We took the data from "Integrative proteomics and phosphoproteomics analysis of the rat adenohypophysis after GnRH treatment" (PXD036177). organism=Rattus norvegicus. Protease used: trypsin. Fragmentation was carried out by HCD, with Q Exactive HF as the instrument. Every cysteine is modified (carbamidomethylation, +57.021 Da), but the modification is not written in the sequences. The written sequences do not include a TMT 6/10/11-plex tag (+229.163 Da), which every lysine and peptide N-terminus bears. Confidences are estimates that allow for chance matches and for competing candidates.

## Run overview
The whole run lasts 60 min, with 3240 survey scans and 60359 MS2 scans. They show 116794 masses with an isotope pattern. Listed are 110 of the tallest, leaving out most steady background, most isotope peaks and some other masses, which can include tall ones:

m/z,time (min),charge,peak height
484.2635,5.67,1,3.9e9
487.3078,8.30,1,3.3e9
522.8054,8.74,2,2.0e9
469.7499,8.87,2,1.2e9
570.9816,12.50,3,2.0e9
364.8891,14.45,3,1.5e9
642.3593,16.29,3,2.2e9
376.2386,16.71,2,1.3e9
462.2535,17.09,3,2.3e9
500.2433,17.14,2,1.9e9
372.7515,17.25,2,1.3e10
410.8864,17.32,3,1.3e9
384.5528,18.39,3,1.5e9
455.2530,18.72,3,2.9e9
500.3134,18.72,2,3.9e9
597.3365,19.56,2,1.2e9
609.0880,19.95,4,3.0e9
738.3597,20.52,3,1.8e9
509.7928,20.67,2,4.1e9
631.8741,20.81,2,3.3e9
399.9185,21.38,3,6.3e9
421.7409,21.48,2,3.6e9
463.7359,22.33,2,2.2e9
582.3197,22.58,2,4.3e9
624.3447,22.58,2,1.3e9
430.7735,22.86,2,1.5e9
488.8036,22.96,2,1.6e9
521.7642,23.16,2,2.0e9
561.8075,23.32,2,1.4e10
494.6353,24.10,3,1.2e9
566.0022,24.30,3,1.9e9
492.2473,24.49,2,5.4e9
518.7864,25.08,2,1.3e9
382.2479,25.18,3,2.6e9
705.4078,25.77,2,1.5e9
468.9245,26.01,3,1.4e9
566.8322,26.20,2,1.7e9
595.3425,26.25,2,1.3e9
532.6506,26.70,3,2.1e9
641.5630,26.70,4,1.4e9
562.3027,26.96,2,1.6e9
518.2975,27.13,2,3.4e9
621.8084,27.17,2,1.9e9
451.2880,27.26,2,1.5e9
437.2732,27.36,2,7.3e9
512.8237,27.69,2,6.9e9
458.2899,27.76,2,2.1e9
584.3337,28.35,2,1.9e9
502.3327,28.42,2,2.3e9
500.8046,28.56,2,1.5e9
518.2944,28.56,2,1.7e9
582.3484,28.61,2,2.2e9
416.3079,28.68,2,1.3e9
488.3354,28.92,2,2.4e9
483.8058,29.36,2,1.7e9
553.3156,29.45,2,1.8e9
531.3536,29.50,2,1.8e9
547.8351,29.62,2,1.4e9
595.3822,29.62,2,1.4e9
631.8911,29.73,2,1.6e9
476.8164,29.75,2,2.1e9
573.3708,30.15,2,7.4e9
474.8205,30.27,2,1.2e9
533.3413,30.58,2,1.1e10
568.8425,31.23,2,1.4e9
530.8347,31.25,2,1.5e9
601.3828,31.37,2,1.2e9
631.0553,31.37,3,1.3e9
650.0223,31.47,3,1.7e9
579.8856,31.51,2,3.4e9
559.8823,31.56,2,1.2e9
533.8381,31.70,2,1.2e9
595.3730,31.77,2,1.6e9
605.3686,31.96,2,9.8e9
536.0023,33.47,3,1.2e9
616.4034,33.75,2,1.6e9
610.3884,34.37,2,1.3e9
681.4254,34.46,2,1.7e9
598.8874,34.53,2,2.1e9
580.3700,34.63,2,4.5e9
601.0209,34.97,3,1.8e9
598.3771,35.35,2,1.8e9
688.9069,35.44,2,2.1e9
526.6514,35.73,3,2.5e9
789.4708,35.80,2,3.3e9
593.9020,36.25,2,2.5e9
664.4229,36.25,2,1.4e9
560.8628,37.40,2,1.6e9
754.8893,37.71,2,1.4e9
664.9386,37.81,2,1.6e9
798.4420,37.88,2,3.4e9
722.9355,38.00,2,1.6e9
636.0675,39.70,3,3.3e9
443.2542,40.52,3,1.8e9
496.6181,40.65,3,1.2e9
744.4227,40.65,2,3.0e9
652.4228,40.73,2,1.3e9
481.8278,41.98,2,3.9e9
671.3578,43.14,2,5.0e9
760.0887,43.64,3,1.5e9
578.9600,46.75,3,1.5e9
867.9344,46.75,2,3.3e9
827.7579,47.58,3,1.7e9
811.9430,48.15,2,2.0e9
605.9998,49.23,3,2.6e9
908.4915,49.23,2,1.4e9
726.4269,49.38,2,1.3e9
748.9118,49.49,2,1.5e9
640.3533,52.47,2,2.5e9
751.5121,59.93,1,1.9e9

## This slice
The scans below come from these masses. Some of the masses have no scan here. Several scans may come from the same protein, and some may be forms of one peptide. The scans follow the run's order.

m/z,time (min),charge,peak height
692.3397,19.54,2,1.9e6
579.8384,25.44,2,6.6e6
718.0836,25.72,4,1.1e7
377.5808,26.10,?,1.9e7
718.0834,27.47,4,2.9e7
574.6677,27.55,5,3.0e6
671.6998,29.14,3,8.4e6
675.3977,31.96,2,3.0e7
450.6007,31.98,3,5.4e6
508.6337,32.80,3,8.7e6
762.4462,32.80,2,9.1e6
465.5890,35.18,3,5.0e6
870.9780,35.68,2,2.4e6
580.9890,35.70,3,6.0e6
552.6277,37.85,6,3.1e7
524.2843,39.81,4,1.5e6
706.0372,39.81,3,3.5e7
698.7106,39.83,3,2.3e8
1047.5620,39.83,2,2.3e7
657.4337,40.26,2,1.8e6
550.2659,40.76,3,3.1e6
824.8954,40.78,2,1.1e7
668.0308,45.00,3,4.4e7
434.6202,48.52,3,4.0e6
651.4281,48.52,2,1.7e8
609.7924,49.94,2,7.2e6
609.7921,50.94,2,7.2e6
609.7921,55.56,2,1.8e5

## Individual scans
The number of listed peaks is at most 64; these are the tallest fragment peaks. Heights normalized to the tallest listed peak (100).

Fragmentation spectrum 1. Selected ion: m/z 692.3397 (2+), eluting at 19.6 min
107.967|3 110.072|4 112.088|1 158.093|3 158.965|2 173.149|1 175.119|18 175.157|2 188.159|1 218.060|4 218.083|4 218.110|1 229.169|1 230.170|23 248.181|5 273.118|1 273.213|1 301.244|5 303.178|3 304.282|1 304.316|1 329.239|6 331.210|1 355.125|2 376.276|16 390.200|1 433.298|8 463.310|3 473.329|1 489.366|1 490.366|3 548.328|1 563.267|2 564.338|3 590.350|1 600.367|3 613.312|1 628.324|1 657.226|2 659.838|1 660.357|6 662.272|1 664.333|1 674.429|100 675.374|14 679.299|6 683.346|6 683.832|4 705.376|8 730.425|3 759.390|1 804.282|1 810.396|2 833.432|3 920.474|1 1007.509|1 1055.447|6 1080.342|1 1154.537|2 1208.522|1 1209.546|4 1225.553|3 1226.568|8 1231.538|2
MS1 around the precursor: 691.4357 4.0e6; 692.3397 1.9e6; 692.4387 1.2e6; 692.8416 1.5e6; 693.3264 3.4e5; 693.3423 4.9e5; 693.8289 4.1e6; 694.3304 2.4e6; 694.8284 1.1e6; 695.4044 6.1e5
Fragment annotation: 112.088 = imm(R-NH3), 158.093 = y1-NH3, 175.119 = y1, 230.170 = cleaved tag, 273.118 = y2-NH3, 301.244 = a1, 329.239 = b1, 590.350 = b3, 662.272 = y6-NH3, 679.299 = y6, 683.346 = p-H2O++, 683.832 = p-NH3++, 705.376 = b4, 833.432 = b5, 920.474 = b6, 1007.509 = b7, 1055.447 = y9, 1209.546 = b9
Proposed peptide: VFNDQSSSDR (confidence 0.99)
Source protein: ubiquitinyl hydrolase 1 (Otub2, A0A8I6G7I8)

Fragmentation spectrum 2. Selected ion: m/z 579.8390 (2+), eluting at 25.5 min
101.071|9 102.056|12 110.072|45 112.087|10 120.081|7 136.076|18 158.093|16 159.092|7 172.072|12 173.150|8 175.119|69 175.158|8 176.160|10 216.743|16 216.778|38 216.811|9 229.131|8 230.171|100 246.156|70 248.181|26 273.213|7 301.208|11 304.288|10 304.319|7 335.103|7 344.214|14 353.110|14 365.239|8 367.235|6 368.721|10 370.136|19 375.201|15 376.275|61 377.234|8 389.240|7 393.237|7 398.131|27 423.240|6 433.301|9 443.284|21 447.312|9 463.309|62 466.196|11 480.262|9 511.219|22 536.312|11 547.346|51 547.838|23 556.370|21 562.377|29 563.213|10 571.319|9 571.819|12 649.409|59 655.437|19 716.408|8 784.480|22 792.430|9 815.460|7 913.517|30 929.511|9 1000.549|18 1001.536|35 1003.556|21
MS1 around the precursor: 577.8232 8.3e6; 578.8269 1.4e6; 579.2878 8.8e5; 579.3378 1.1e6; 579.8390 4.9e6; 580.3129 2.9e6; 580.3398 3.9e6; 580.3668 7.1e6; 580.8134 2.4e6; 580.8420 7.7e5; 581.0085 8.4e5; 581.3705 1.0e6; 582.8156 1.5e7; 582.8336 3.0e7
Fragment annotation: 102.056 = imm(E), 112.087 = imm(R-NH3), 158.093 = y1-NH3, 175.119 = y1, 229.131 = y2-NH3, 230.171 = cleaved tag, 246.156 = y2, 344.214 = b1, 375.201 = y3, 443.284 = b2, 556.370 = b3, 571.319 = p-NH3++, 571.819 = p-NH3++ M+1, 655.437 = b4, 784.480 = b5, 815.460 = y7, 913.517 = b6
Proposed peptide: NVLVEEAR (confidence 0.99)
Source protein: Uveal autoantigen with coiled-coil domains and ankyrin repeats (Uaca, A6J551)

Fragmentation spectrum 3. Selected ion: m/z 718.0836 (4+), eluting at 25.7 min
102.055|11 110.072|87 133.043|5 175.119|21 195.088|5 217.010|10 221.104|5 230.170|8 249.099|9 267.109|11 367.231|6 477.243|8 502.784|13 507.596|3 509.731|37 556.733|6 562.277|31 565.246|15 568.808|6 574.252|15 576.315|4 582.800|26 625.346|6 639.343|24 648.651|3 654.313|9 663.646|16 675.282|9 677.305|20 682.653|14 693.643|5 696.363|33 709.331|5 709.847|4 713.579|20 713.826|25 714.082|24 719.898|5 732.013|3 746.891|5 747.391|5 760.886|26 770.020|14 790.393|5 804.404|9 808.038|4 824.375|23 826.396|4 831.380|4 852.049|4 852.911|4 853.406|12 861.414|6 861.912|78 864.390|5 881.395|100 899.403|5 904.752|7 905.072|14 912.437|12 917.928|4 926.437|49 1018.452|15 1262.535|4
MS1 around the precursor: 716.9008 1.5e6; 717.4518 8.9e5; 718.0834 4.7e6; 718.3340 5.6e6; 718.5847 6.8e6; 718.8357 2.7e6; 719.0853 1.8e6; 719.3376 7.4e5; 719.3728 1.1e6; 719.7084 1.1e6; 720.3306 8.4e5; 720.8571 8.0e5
Fragment annotation: 102.055 = imm(E), 110.072 = imm(H), 133.043 = imm(C(cam)), 175.119 = y1, 195.088 = int(HG), 230.170 = cleaved tag, 249.099 = int(EH-H2O), 267.109 = int(EH), 502.784 = b5++, 509.731 = y8++, 562.277 = y4, 565.246 = y9-H2O++, 574.252 = y9++, 582.800 = b6++, 639.343 = b7++, 663.646 = b13+++, 675.282 = y11++, 677.305 = y5, 682.653 = b14+++, 696.363 = b8++, 713.579 = p-H2O++++, 713.826 = p-NH3++++, 714.082 = p-NH3++++ M+1, 760.886 = b9++, 770.020 = b16+++, 804.404 = b10++, 808.038 = b17+++, 824.375 = y6, 852.911 = b11-H2O++, 853.406 = b11-NH3++, 861.912 = b11++, 881.395 = y7, 917.928 = b12-NH3++, 926.437 = b12++, 1018.452 = y8, 1262.535 = y10
Proposed peptide: KAGCECLNESDEHGFDNCLR (confidence 0.99)
Source protein: Thioredoxin-like protein 1 (Txnl1, Q920J4)

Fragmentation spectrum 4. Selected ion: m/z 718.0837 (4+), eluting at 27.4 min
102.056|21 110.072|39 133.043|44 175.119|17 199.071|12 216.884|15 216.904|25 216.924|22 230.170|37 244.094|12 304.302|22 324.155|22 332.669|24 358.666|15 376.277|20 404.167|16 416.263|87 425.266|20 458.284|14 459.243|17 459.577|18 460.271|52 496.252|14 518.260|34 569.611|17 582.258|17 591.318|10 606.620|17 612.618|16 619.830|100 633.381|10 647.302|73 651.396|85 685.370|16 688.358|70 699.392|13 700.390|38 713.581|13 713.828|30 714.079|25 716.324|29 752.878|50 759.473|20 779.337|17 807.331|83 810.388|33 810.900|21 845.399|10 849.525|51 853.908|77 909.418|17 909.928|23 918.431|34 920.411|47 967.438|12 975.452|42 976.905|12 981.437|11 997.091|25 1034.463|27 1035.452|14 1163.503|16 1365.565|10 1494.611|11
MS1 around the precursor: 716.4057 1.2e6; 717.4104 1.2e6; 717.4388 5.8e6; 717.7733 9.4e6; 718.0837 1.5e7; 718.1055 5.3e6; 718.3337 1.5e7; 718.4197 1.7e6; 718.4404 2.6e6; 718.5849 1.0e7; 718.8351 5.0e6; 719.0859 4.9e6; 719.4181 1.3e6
Fragment annotation: 102.056 = imm(E), 110.072 = imm(H), 133.043 = imm(C(cam)), 230.170 = cleaved tag, 244.094 = int(NE), 376.277 = y1, 459.243 = y9+++, 459.577 = y9+++ M+1, 460.271 = y5++, 518.260 = b3, 569.611 = y12+++, 591.318 = y7++, 612.618 = y13+++, 619.830 = y8++, 647.302 = b4, 688.358 = y9++, 713.581 = p-H2O++++, 713.828 = p-NH3++++, 714.079 = p-NH3++++ M+1, 752.878 = y10++, 779.337 = a5, 807.331 = b5, 810.388 = y11++, 845.399 = y12-NH3++, 853.908 = y12++, 909.418 = y13-H2O++, 909.928 = y13-NH3++, 918.431 = y13++, 920.411 = b6, 975.452 = y14++, 1034.463 = b7, 1163.503 = b8, 1365.565 = b10, 1494.611 = b11
Proposed peptide: AGCECLNESDEHGFDNCLRK (confidence 0.99)
Source protein: Thioredoxin-like protein 1 (Txnl1, Q920J4)

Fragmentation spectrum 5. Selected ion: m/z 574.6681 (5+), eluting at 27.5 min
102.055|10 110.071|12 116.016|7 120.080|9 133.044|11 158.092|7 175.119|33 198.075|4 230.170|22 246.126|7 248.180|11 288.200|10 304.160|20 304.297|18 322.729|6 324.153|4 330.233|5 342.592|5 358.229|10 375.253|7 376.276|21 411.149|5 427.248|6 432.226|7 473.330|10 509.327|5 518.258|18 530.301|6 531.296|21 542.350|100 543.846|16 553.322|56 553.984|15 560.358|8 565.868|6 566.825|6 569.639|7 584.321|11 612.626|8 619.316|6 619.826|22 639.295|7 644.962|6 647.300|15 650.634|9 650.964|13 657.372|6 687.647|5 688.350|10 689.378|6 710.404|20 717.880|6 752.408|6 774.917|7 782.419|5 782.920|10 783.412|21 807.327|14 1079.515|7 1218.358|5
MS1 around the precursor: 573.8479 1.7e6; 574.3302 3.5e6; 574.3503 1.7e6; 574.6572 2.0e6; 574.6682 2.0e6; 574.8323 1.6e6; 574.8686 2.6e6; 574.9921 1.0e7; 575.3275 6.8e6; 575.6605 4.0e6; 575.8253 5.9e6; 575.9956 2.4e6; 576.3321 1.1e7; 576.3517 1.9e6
Same neutral mass as scan 4, in a different charge state and at about the same time. Recurring here: scan 4's b3, b4, b5, y1, y8++, y9++ and y13+++.
Fragment annotation: 102.055 = imm(E), 110.071 = imm(H), 120.080 = imm(F), 133.044 = imm(C(cam)), 230.170 = cleaved tag, 330.233 = a2, 358.229 = b2, 376.276 = y1, 518.258 = b3, 612.626 = y13+++, 619.826 = y8++, 647.300 = b4, 650.634 = y14+++, 650.964 = y14+++ M+1, 688.350 = y9++, 807.327 = b5
Proposed peptide: AGCECLNESDEHGFDNCLRK (confidence 0.90)
Source protein: Thioredoxin-like protein 1 (Txnl1, Q920J4)

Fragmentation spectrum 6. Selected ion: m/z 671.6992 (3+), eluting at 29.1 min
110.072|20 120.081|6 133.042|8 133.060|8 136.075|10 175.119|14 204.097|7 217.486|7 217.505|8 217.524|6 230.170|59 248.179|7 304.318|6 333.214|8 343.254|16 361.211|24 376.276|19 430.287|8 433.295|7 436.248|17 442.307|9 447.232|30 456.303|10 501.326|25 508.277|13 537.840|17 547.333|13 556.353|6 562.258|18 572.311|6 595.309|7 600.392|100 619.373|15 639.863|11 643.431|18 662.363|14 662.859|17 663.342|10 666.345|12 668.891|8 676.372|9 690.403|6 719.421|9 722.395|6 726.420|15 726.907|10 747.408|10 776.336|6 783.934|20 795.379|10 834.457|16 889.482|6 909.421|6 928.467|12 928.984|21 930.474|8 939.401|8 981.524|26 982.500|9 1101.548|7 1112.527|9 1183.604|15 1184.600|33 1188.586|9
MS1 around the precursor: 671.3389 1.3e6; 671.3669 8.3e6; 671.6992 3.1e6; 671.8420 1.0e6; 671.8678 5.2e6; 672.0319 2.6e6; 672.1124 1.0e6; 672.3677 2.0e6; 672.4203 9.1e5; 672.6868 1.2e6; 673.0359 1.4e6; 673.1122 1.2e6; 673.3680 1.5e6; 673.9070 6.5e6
Fragment annotation: 136.075 = imm(Y), 175.119 = y1, 230.170 = cleaved tag, 447.232 = y4, 537.840 = b6++, 562.258 = y5, 619.373 = b7++, 726.420 = b9++, 783.934 = b10++
Proposed peptide: KGPGLYYVDDNGTR (confidence 0.90)
Source protein: Proteasome subunit beta type-8 (Psmb8, P28064)
Probably mixed in: MFSAENGK [z=2] - 376.276 = y1, 433.295 = y2, 508.277 = b2, 595.309 = b3, 666.345 = b4, 834.457 = y6, 981.524 = y7

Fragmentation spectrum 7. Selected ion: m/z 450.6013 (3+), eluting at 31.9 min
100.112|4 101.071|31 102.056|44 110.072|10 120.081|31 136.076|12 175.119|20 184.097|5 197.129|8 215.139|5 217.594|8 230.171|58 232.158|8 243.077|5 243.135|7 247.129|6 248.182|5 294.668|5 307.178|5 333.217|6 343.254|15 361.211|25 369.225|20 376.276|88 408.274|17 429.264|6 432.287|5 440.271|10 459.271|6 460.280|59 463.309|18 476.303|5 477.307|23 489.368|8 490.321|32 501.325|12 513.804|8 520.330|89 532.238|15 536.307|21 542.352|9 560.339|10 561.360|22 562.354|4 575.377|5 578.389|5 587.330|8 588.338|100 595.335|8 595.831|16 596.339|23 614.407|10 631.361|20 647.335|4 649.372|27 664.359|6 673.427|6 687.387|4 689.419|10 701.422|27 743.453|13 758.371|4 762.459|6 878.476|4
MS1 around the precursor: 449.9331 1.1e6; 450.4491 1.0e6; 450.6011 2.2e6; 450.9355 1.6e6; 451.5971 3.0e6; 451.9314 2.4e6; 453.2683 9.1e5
Fragment annotation: 101.071 = imm(Q), 102.056 = imm(E), 215.139 = int(LE-CO), 230.171 = cleaved tag, 232.158 = y2++, 243.135 = int(LE), 333.217 = a1, 361.211 = b1, 376.276 = y1, 432.287 = a2, 460.280 = b2, 463.309 = y2, 520.330 = y3, 560.339 = a3, 588.338 = b3, 631.361 = y4-H2O, 649.372 = y4, 673.427 = a4, 701.422 = b4, 762.459 = y5
Proposed peptide: MVQLEGSK (confidence 0.99)
Source protein: 6-phosphogluconate dehydrogenase, decarboxylating (Pgd, P85968)

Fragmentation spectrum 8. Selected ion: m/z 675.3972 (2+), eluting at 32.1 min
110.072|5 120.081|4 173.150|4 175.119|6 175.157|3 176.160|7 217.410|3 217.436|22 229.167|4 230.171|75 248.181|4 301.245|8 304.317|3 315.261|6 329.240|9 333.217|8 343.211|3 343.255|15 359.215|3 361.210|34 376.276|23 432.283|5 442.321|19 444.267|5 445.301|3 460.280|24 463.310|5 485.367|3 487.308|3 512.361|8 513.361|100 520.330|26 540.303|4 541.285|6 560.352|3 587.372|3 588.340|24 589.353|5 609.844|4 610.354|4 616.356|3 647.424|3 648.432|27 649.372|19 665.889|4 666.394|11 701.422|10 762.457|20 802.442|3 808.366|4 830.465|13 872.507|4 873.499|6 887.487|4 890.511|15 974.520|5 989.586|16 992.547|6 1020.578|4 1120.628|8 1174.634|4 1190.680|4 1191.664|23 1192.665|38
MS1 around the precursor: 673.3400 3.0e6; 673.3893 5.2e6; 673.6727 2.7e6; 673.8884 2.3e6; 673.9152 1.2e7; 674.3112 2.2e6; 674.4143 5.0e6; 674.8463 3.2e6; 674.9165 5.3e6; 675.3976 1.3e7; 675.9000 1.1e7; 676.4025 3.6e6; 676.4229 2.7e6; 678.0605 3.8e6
Same neutral mass as scan 7, in a different charge state and at about the same time. Recurring here: that scan's b2, b3, b4, y1, y2, y3, y4 and y5.
Fragment annotation: 230.171 = cleaved tag, 333.217 = a1, 361.210 = b1, 376.276 = y1, 432.283 = a2, 445.301 = y2-H2O, 460.280 = b2, 463.310 = y2, 520.330 = y3, 588.340 = b3, 649.372 = y4, 666.394 = p-H2O++, 701.422 = b4, 762.457 = y5, 830.465 = b5, 872.507 = y6-H2O, 887.487 = b6, 890.511 = y6, 974.520 = b7, 989.586 = y7
Proposed peptide: MVQLEGSK (confidence 0.99)
Source protein: 6-phosphogluconate dehydrogenase, decarboxylating (Pgd, P85968)

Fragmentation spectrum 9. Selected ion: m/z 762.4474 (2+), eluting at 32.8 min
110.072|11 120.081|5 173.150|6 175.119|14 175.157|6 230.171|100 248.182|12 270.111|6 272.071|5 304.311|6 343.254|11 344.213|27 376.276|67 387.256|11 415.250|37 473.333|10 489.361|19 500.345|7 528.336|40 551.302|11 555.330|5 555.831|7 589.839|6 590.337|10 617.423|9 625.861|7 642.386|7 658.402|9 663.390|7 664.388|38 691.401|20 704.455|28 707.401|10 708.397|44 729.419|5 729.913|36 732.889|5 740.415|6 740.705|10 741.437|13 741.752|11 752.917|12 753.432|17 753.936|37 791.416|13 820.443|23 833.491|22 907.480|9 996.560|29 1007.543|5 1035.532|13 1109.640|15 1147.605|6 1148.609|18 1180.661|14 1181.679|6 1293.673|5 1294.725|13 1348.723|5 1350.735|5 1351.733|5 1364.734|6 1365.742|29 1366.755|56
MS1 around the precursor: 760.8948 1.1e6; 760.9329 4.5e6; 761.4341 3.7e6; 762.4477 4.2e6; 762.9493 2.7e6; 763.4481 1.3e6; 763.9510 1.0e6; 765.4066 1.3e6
Fragment annotation: 230.171 = cleaved tag, 344.213 = b1, 376.276 = y1, 387.256 = a2, 415.250 = b2, 489.361 = y2, 500.345 = a3, 528.336 = b3, 555.330 = y7++, 617.423 = y3, 691.401 = b4, 704.455 = y4, 753.432 = p-H2O++, 753.936 = p-NH3++, 820.443 = b5, 833.491 = y5, 907.480 = b6, 996.560 = y6, 1007.543 = a7, 1035.532 = b7, 1109.640 = y7, 1148.609 = b8, 1180.661 = y8
Proposed peptide: NALYESQLK (confidence 0.99)
Source protein: Transmembrane protein 181 (Tmem181, A0A8I6GD86)

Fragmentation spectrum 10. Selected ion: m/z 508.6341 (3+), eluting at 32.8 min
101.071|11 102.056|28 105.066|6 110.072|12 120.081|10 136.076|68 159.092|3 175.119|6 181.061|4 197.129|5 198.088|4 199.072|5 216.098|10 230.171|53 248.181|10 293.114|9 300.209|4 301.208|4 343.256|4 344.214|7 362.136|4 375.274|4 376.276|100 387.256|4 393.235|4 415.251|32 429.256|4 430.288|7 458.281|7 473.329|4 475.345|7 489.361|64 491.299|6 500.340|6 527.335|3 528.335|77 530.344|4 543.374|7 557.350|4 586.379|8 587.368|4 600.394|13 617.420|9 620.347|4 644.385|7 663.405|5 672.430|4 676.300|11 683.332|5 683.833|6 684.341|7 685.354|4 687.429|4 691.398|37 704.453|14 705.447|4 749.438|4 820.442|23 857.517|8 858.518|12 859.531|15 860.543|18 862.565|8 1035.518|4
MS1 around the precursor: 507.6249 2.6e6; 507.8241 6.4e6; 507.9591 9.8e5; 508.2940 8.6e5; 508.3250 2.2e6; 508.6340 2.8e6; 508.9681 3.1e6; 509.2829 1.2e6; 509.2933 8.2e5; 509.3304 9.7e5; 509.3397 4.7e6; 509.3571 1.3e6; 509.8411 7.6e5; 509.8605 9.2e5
Same neutral mass as scan 9, in a different charge state and at about the same time. Shared peaks include that scan's b2, b3, b4, b5, y1, y2, y3 and y4.
Fragment annotation: 101.071 = imm(Q), 102.056 = imm(E), 136.076 = imm(Y), 198.088 = int(SQ-H2O), 216.098 = int(SQ), 230.171 = cleaved tag, 293.114 = int(YE), 344.214 = b1, 376.276 = y1, 387.256 = a2, 415.251 = b2, 489.361 = y2, 500.340 = a3, 528.335 = b3, 600.394 = y3-NH3, 617.420 = y3, 663.405 = a4, 687.429 = y4-NH3, 691.398 = b4, 704.453 = y4, 820.442 = b5
Proposed peptide: NALYESQLK (confidence 0.99)
Source protein: Transmembrane protein 181 (Tmem181, A0A8I6GD86)

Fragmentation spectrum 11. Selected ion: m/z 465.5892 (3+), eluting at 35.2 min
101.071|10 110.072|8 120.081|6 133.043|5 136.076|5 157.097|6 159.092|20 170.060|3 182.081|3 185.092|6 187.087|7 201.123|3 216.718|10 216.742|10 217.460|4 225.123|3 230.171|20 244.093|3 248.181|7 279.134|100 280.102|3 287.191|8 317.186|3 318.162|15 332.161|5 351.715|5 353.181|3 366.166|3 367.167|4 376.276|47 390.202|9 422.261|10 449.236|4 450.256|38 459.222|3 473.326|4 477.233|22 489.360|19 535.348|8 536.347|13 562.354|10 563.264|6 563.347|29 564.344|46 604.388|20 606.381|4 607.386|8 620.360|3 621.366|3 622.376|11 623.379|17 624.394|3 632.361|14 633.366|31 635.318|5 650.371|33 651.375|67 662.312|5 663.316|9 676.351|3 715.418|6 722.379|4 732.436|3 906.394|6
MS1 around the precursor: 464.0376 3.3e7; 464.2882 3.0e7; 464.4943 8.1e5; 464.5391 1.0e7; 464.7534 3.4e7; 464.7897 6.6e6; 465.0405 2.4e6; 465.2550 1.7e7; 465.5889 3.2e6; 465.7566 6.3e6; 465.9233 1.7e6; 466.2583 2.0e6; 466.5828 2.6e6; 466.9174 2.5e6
Fragment annotation: 101.071 = imm(Q), 133.043 = imm(C(cam)), 159.092 = imm(W), 230.171 = cleaved tag, 376.276 = y1, 390.202 = b1, 449.236 = a2, 459.222 = b2-H2O, 477.233 = b2, 489.360 = y2, 604.388 = y3, 635.318 = a3, 663.316 = b3, 715.418 = y4-NH3, 906.394 = b5
Proposed peptide: CSWQDLK (confidence 0.99)
Source protein: Serine/arginine-rich splicing factor 6 (Srsf6, G3V6S8)

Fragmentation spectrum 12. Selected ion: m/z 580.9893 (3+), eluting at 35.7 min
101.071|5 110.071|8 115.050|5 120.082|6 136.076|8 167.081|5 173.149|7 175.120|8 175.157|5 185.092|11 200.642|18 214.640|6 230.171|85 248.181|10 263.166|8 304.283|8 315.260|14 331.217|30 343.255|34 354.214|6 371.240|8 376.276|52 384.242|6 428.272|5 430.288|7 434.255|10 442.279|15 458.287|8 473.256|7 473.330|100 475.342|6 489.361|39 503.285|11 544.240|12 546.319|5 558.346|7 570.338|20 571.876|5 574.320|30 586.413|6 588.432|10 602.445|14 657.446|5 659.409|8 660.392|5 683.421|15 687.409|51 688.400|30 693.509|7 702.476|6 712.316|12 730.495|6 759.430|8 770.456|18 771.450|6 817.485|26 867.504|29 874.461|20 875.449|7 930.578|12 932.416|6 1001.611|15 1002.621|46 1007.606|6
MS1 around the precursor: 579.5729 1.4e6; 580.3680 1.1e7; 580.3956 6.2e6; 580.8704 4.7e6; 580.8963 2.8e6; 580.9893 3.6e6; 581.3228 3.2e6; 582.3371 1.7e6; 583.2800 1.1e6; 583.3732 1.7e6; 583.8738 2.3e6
Fragment annotation: 101.071 = imm(Q), 136.076 = imm(Y), 175.120 = y1, 230.171 = cleaved tag, 331.217 = b1, 354.214 = y3-NH3, 371.240 = y3, 428.272 = b2, 434.255 = y8++, 442.279 = y4, 544.240 = int(PPYAD), 570.338 = y5, 660.392 = a4, 683.421 = y6, 688.400 = b4, 759.430 = b5, 770.456 = y7, 867.504 = y8, 874.461 = b6
Proposed peptide: TPPYADPSLQAPVR (confidence 0.99)
Source protein: Transcription factor p65 (Rela, Q7TQN4)

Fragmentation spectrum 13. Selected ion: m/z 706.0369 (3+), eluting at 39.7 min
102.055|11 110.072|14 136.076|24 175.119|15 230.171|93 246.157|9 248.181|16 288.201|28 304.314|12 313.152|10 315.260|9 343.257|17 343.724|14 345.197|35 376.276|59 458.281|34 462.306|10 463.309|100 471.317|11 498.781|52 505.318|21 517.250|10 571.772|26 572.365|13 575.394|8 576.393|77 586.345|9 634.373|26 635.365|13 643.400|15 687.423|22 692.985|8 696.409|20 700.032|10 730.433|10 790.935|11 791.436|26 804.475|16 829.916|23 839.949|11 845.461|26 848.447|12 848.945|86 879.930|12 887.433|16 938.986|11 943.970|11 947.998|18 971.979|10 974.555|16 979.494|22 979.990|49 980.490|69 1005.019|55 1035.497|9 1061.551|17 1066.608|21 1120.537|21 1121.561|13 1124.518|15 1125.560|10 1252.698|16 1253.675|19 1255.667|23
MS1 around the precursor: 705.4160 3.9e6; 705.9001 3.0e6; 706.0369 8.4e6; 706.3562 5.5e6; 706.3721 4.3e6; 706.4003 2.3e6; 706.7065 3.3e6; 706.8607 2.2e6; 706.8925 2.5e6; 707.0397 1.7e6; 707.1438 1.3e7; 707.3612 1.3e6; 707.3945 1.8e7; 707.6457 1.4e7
Fragment annotation: 102.055 = imm(E), 136.076 = imm(Y), 230.171 = cleaved tag, 315.260 = a1, 343.257 = b1, 376.276 = y1, 458.281 = b2, 505.318 = y2, 586.345 = b3, 634.373 = y3, 700.032 = p-H2O+++, 730.433 = y4-NH3, 804.475 = y5, 829.916 = y13++, 887.433 = y14++, 974.555 = y7, 1124.518 = b8-H2O
Proposed peptide: IDQYQGADAVGLEEK and a sodium ion in place of a proton (+21.982 Da), position not fixed by the fragments (confidence 0.90)
Source protein: Thioredoxin-like protein 1 (Txnl1, Q920J4)

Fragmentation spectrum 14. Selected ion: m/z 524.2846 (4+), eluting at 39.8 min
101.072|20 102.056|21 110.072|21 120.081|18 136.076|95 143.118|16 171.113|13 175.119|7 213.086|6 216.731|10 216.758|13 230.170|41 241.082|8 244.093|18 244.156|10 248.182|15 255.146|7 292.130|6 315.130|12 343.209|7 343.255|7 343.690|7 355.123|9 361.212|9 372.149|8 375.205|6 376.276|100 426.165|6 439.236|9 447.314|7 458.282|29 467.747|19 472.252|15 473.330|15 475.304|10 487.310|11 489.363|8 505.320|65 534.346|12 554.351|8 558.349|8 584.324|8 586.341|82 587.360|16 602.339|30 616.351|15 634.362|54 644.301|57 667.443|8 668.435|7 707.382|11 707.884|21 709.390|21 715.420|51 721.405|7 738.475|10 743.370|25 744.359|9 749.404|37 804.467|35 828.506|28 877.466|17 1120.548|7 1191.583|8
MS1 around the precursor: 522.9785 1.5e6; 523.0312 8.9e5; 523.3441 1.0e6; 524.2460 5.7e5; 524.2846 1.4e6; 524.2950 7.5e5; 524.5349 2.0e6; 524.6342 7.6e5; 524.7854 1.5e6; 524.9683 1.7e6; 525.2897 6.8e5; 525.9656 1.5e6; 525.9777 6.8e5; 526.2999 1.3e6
Compared with scan 13, the neutral mass is about 21.98 Da lighter. Recurring here: scan 13's b1, b2, b3, y1, y2, y3 and y5.
Fragment annotation: 101.072 = imm(Q), 102.056 = imm(E), 136.076 = imm(Y), 143.118 = int(AV-CO), 171.113 = int(AV), 230.170 = cleaved tag, 244.093 = int(DQ), 244.156 = y2-H2O++, 292.130 = int(QY), 315.130 = int(GADA), 343.255 = b1, 372.149 = int(QGAD), 376.276 = y1, 458.282 = b2, 487.310 = y2-H2O, 505.320 = y2, 558.349 = a3, 586.341 = b3, 616.351 = y3-H2O, 634.362 = y3, 721.405 = a4, 749.404 = b4, 804.467 = y5, 877.466 = b5, 1120.548 = b8, 1191.583 = b9
Proposed peptide: IDQYQGADAVGLEEK (confidence 0.99)
Source protein: Thioredoxin-like protein 1 (Txnl1, Q920J4)

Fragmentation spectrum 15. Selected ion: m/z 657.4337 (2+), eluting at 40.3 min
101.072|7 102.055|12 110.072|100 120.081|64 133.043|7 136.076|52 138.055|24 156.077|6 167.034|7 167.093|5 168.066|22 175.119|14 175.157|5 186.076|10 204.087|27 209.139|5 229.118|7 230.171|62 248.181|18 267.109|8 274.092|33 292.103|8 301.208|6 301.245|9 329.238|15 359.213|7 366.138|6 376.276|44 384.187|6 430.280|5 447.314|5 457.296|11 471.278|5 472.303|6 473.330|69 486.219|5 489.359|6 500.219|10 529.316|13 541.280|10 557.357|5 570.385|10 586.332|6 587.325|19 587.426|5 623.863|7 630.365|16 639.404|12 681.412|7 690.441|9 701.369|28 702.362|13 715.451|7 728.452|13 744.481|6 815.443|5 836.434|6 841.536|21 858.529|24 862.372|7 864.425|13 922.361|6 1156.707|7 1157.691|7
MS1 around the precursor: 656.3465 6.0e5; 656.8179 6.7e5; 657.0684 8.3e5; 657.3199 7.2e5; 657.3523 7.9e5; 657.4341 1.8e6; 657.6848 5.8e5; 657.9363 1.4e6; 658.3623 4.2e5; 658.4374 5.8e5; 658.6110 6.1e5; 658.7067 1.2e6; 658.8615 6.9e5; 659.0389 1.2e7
Fragment annotation: 101.072 = imm(Q), 230.171 = cleaved tag, 301.245 = a1, 329.238 = b1, 376.276 = y1, 457.296 = b2, 473.330 = y2, 570.385 = b3, 639.404 = b4-H2O, 728.452 = b5, 744.481 = y5, 841.536 = b6
Proposed peptide: VQLSAIPK (confidence 0.99)
Source protein: Meiosis regulator and mRNA stability factor 1 (Marf1, Q8VIG2)

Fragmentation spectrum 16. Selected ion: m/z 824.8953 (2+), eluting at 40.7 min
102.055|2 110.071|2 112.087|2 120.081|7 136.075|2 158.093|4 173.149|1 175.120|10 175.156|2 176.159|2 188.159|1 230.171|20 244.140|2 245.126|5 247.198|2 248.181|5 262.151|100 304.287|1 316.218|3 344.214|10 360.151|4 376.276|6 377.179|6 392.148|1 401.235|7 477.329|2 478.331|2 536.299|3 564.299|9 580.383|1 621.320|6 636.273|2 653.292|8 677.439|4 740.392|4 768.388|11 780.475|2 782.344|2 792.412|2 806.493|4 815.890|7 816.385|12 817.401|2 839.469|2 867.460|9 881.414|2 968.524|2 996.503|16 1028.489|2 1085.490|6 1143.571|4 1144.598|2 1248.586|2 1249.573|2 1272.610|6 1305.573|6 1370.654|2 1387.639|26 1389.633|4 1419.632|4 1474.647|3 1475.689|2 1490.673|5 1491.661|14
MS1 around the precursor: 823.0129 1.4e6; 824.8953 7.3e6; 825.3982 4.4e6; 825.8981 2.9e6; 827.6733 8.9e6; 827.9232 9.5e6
Fragment annotation: 102.055 = imm(E), 112.087 = imm(R-NH3), 120.081 = imm(F), 136.075 = imm(Y), 158.093 = y1-NH3, 175.120 = y1, 230.171 = cleaved tag, 244.140 = y2-H2O, 245.126 = y2-NH3, 262.151 = y2, 316.218 = a1, 344.214 = b1, 360.151 = y3-NH3, 377.179 = y3, 392.148 = int(FED), 401.235 = b2, 536.299 = a3, 564.299 = b3, 621.320 = b4, 653.292 = y5, 740.392 = a5, 768.388 = b5, 815.890 = p-H2O++, 816.385 = p-NH3++, 867.460 = b6, 996.503 = b7, 1085.490 = y9, 1143.571 = b8, 1272.610 = b9, 1305.573 = y11, 1387.639 = b10
Proposed peptide: NGYGFVEFEDSR (confidence 0.99)
Source protein: Serine/arginine-rich splicing factor 6 (Srsf6, G3V6S8)

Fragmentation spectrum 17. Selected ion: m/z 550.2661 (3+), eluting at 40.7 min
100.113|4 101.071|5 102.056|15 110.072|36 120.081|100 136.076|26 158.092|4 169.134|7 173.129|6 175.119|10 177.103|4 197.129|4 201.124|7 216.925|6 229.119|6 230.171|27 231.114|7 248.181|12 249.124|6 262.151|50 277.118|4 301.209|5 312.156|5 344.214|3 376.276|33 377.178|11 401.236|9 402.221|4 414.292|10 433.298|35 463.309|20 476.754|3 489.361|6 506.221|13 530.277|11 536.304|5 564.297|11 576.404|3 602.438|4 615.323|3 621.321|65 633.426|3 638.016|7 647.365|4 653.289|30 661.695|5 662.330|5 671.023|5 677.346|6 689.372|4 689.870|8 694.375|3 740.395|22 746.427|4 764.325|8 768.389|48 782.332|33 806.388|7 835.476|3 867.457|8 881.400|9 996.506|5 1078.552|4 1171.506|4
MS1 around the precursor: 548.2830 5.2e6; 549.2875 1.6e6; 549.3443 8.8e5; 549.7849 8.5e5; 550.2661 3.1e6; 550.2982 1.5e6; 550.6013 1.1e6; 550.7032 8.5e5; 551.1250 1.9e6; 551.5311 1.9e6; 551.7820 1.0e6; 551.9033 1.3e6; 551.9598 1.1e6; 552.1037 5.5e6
The same neutral mass as scan 16, at another charge and at about the same time. Shared peaks include that scan's b4, b5, b6, b7, y1, y2, y3 and y5.
Fragment annotation: 102.056 = imm(E), 120.081 = imm(F), 136.076 = imm(Y), 158.092 = y1-NH3, 175.119 = y1, 201.124 = int(VE-CO), 229.119 = int(VE), 230.171 = cleaved tag, 249.124 = int(EF-CO), 262.151 = y2, 277.118 = int(EF), 344.214 = b1, 377.178 = y3, 401.236 = b2, 506.221 = y4, 536.304 = a3, 564.297 = b3, 621.321 = b4, 653.289 = y5, 740.395 = a5, 764.325 = y6-H2O, 768.389 = b5, 782.332 = y6, 867.457 = b6, 881.400 = y7, 996.506 = b7
Proposed peptide: NGYGFVEFEDSR (confidence 0.99)
Source protein: Serine/arginine-rich splicing factor 6 (Srsf6, G3V6S8)

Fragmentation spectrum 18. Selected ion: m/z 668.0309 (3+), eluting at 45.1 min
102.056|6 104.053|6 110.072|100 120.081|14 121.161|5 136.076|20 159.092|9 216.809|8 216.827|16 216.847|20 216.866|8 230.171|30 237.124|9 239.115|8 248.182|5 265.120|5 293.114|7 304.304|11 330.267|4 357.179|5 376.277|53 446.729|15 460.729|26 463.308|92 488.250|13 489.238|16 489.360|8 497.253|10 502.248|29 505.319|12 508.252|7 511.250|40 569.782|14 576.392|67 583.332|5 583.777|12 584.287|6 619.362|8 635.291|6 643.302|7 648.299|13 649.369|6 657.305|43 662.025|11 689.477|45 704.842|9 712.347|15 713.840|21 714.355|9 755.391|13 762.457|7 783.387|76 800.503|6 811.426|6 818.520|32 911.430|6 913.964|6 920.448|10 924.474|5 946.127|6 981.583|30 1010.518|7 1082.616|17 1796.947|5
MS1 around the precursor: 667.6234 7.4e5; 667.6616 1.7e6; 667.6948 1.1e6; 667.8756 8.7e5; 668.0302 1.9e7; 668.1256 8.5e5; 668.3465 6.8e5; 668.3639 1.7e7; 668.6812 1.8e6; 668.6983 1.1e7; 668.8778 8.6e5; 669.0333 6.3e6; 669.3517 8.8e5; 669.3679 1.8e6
Fragment annotation: 102.056 = imm(E), 110.072 = imm(H), 120.081 = imm(F), 136.076 = imm(Y), 230.171 = cleaved tag, 237.124 = int(TY-CO), 239.115 = int(HT), 265.120 = int(TY), 293.114 = int(YE), 376.277 = y1, 460.729 = b6++, 463.308 = y2, 502.248 = b7-H2O++, 511.250 = b7++, 576.392 = y3, 583.777 = b8-H2O++, 648.299 = b9-H2O++, 657.305 = b9++, 662.025 = p-H2O+++, 689.477 = y4, 704.842 = b10-H2O++, 712.347 = b4, 713.840 = b10++, 755.391 = a5, 783.387 = b5, 800.503 = y5-H2O, 818.520 = y5, 920.448 = b6, 981.583 = y6
Proposed peptide: DYFGAHTYELLSK (confidence 0.99)
Source protein: 6-phosphogluconate dehydrogenase, decarboxylating (Pgd, P85968)

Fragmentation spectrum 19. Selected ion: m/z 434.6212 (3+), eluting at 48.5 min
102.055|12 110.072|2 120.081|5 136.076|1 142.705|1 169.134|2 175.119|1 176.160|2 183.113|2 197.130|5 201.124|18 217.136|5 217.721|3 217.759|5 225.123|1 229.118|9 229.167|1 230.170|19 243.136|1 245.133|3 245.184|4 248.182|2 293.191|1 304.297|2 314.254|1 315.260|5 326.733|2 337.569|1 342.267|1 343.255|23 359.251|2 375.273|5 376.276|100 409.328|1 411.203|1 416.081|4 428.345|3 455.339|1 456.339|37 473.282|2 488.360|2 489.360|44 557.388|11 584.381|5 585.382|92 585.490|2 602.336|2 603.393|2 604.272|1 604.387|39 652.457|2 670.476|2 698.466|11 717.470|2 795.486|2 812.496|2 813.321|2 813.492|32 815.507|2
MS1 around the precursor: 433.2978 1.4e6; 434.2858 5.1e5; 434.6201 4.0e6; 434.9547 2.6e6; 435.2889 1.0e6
Fragment annotation: 102.055 = imm(E), 201.124 = int(ID-CO), 225.123 = int(LE-H2O), 229.118 = int(ID), 230.170 = cleaved tag, 243.136 = int(LE), 245.184 = y2++, 315.260 = a1, 343.255 = b1, 359.251 = y1-NH3, 376.276 = y1, 428.345 = a2, 456.339 = b2, 489.360 = y2, 557.388 = a3, 585.382 = b3, 604.387 = y3, 670.476 = a4, 698.466 = b4, 717.470 = y4, 795.486 = b5-H2O, 813.492 = b5
Proposed peptide: LLEIDLK (confidence 0.98)
Source protein: Serine/arginine-rich splicing factor 6 (Srsf6, G3V6S8)

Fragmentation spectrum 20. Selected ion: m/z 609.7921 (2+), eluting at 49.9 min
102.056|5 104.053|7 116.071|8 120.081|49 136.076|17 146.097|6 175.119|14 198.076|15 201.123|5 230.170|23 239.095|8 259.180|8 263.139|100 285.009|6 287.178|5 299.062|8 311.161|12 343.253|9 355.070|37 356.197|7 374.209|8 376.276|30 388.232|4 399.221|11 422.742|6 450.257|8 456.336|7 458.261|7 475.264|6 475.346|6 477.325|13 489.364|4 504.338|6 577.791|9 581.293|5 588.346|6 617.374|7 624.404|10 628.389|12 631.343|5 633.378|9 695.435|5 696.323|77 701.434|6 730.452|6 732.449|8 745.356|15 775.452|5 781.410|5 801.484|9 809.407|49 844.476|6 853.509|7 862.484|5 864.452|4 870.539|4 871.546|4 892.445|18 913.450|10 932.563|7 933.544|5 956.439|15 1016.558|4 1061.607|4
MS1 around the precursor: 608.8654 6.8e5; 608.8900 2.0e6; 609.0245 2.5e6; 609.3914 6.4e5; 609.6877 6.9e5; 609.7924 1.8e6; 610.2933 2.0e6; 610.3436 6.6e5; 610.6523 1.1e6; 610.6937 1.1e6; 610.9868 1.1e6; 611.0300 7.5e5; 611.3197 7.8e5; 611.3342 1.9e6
Fragment annotation: 104.053 = imm(M), 120.081 = imm(F), 136.076 = imm(Y), 230.170 = cleaved tag, 263.139 = y2, 450.257 = b2, 577.791 = p-CH4SO++, 581.293 = b3, 696.323 = b4, 781.410 = a5, 809.407 = b5, 892.445 = b6-CH4SO, 956.439 = b6
Proposed peptide: GYMDLM[Oxidation]PF (confidence 0.98)
Source protein: Thioredoxin-like protein 1 (Txnl1, Q920J4)

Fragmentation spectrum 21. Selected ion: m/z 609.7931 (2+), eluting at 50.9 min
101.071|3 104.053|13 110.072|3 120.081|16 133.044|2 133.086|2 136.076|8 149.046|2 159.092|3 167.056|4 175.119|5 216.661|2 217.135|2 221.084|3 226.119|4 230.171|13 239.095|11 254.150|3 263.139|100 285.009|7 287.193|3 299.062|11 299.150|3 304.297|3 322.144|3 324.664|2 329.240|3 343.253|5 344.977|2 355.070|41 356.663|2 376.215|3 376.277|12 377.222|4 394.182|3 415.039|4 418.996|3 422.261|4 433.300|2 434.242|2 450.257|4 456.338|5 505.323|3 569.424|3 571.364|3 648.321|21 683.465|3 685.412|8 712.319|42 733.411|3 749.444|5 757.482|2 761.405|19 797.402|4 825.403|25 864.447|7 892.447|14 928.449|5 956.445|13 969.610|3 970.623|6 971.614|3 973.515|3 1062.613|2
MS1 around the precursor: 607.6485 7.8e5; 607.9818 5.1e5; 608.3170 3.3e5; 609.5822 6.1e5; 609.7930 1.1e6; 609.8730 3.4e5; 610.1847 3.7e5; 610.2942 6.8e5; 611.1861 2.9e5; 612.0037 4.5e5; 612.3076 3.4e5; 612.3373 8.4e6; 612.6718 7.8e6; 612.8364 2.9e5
Same precursor as scan 20. A modification may sit on another residue here, which would move the fragments between the two sites. Shared peaks include that scan's b2, b6 and y2.
Fragment annotation: 104.053 = imm(M), 120.081 = imm(F), 136.076 = imm(Y), 230.171 = cleaved tag, 263.139 = y2, 287.193 = b1, 394.182 = y3, 422.261 = a2, 450.257 = b2, 648.321 = b4-CH4SO, 712.319 = b4, 761.405 = b5-CH4SO, 825.403 = b5, 892.447 = b6-CH4SO, 928.449 = a6, 956.445 = b6
Proposed peptide: GYM[Oxidation]DLMPF (confidence 0.98)
Source protein: Thioredoxin-like protein 1 (Txnl1, Q920J4)

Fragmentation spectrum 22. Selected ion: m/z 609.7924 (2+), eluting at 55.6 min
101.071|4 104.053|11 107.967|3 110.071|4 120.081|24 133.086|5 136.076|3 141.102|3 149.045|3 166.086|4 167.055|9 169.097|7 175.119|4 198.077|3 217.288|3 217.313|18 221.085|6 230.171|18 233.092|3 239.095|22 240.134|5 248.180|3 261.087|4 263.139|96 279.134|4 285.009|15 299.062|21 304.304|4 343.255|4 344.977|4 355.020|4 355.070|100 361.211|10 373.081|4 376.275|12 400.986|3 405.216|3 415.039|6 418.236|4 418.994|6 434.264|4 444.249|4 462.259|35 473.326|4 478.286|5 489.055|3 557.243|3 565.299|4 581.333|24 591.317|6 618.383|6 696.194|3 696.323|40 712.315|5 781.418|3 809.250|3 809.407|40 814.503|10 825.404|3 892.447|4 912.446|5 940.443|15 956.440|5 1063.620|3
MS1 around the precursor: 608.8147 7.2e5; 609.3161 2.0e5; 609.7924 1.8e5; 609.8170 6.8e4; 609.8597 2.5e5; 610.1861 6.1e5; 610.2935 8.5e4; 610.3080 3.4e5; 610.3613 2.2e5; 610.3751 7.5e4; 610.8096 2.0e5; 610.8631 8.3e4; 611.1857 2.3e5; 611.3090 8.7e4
The same precursor as scan 20, but 6 min later. Recurring here: that scan's b4, b5, b6 and y2.
Fragment annotation: 104.053 = imm(M), 120.081 = imm(F), 136.076 = imm(Y), 166.086 = y1, 230.171 = cleaved tag, 263.139 = y2, 696.323 = b4, 781.418 = a5, 809.407 = b5, 892.447 = b6-CH4SO, 956.440 = b6
Proposed peptide: GYMDLM[Oxidation]PF (confidence 0.95)
Source protein: Thioredoxin-like protein 1 (Txnl1, Q920J4)

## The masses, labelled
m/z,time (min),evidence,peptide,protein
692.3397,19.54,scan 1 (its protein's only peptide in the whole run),VFNDQSSSDR,Otub2 (rests on one peptide)
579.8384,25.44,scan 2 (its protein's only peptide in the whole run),NVLVEEAR,Uaca (rests on one peptide)
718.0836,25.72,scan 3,KAGCECLNESDEHGFDNCLR,Txnl1
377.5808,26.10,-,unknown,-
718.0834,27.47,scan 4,AGCECLNESDEHGFDNCLRK,Txnl1
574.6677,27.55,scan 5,AGCECLNESDEHGFDNCLRK,Txnl1
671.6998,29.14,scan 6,KGPGLYYVDDNGTR,Psmb8
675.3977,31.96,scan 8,MVQLEGSK,Pgd
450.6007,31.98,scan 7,MVQLEGSK,Pgd
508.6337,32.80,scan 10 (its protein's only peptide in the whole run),NALYESQLK,Tmem181 (rests on one peptide)
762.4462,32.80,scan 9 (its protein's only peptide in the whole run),NALYESQLK,Tmem181 (rests on one peptide)
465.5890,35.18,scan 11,CSWQDLK,Srsf6
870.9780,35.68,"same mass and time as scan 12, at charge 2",TPPYADPSLQAPVR,Rela
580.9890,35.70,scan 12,TPPYADPSLQAPVR,Rela
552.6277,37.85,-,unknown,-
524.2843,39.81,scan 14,IDQYQGADAVGLEEK,Txnl1
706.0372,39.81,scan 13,"IDQYQGADAVGLEEK and a sodium ion in place of a proton (+21.982 Da), position not fixed by the fragments",Txnl1
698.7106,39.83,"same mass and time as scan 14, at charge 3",IDQYQGADAVGLEEK,Txnl1
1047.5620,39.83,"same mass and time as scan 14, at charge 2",IDQYQGADAVGLEEK,Txnl1
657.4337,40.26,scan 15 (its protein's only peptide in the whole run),VQLSAIPK,Marf1 (rests on one peptide)
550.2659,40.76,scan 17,NGYGFVEFEDSR,Srsf6
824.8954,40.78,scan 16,NGYGFVEFEDSR,Srsf6
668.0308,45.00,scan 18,DYFGAHTYELLSK,Pgd
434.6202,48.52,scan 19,LLEIDLK,Srsf6
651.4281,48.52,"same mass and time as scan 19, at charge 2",LLEIDLK,Srsf6
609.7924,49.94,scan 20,GYMDLM[Oxidation]PF,Txnl1
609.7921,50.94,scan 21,GYM[Oxidation]DLMPF,Txnl1
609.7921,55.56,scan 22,GYMDLM[Oxidation]PF,Txnl1

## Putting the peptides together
- Scans 3, 4, 5, 13, 14, 20, 21 and 22: 4 peptides of Thioredoxin-like protein 1 (Txnl1, Q920J4). These scans cover residues 88-102, 122-129 and 132-152 of its 289 residues.
- Scans 7, 8 and 18: 2 peptides of 6-phosphogluconate dehydrogenase, decarboxylating (Pgd, P85968). These scans cover residues 309-316 and 448-460 of its 483 residues.
- Scans 11, 16, 17 and 19: 3 peptides of Serine/arginine-rich splicing factor 6 (Srsf6, G3V6S8). These scans cover residues 28-46 and 121-127 of its 339 residues.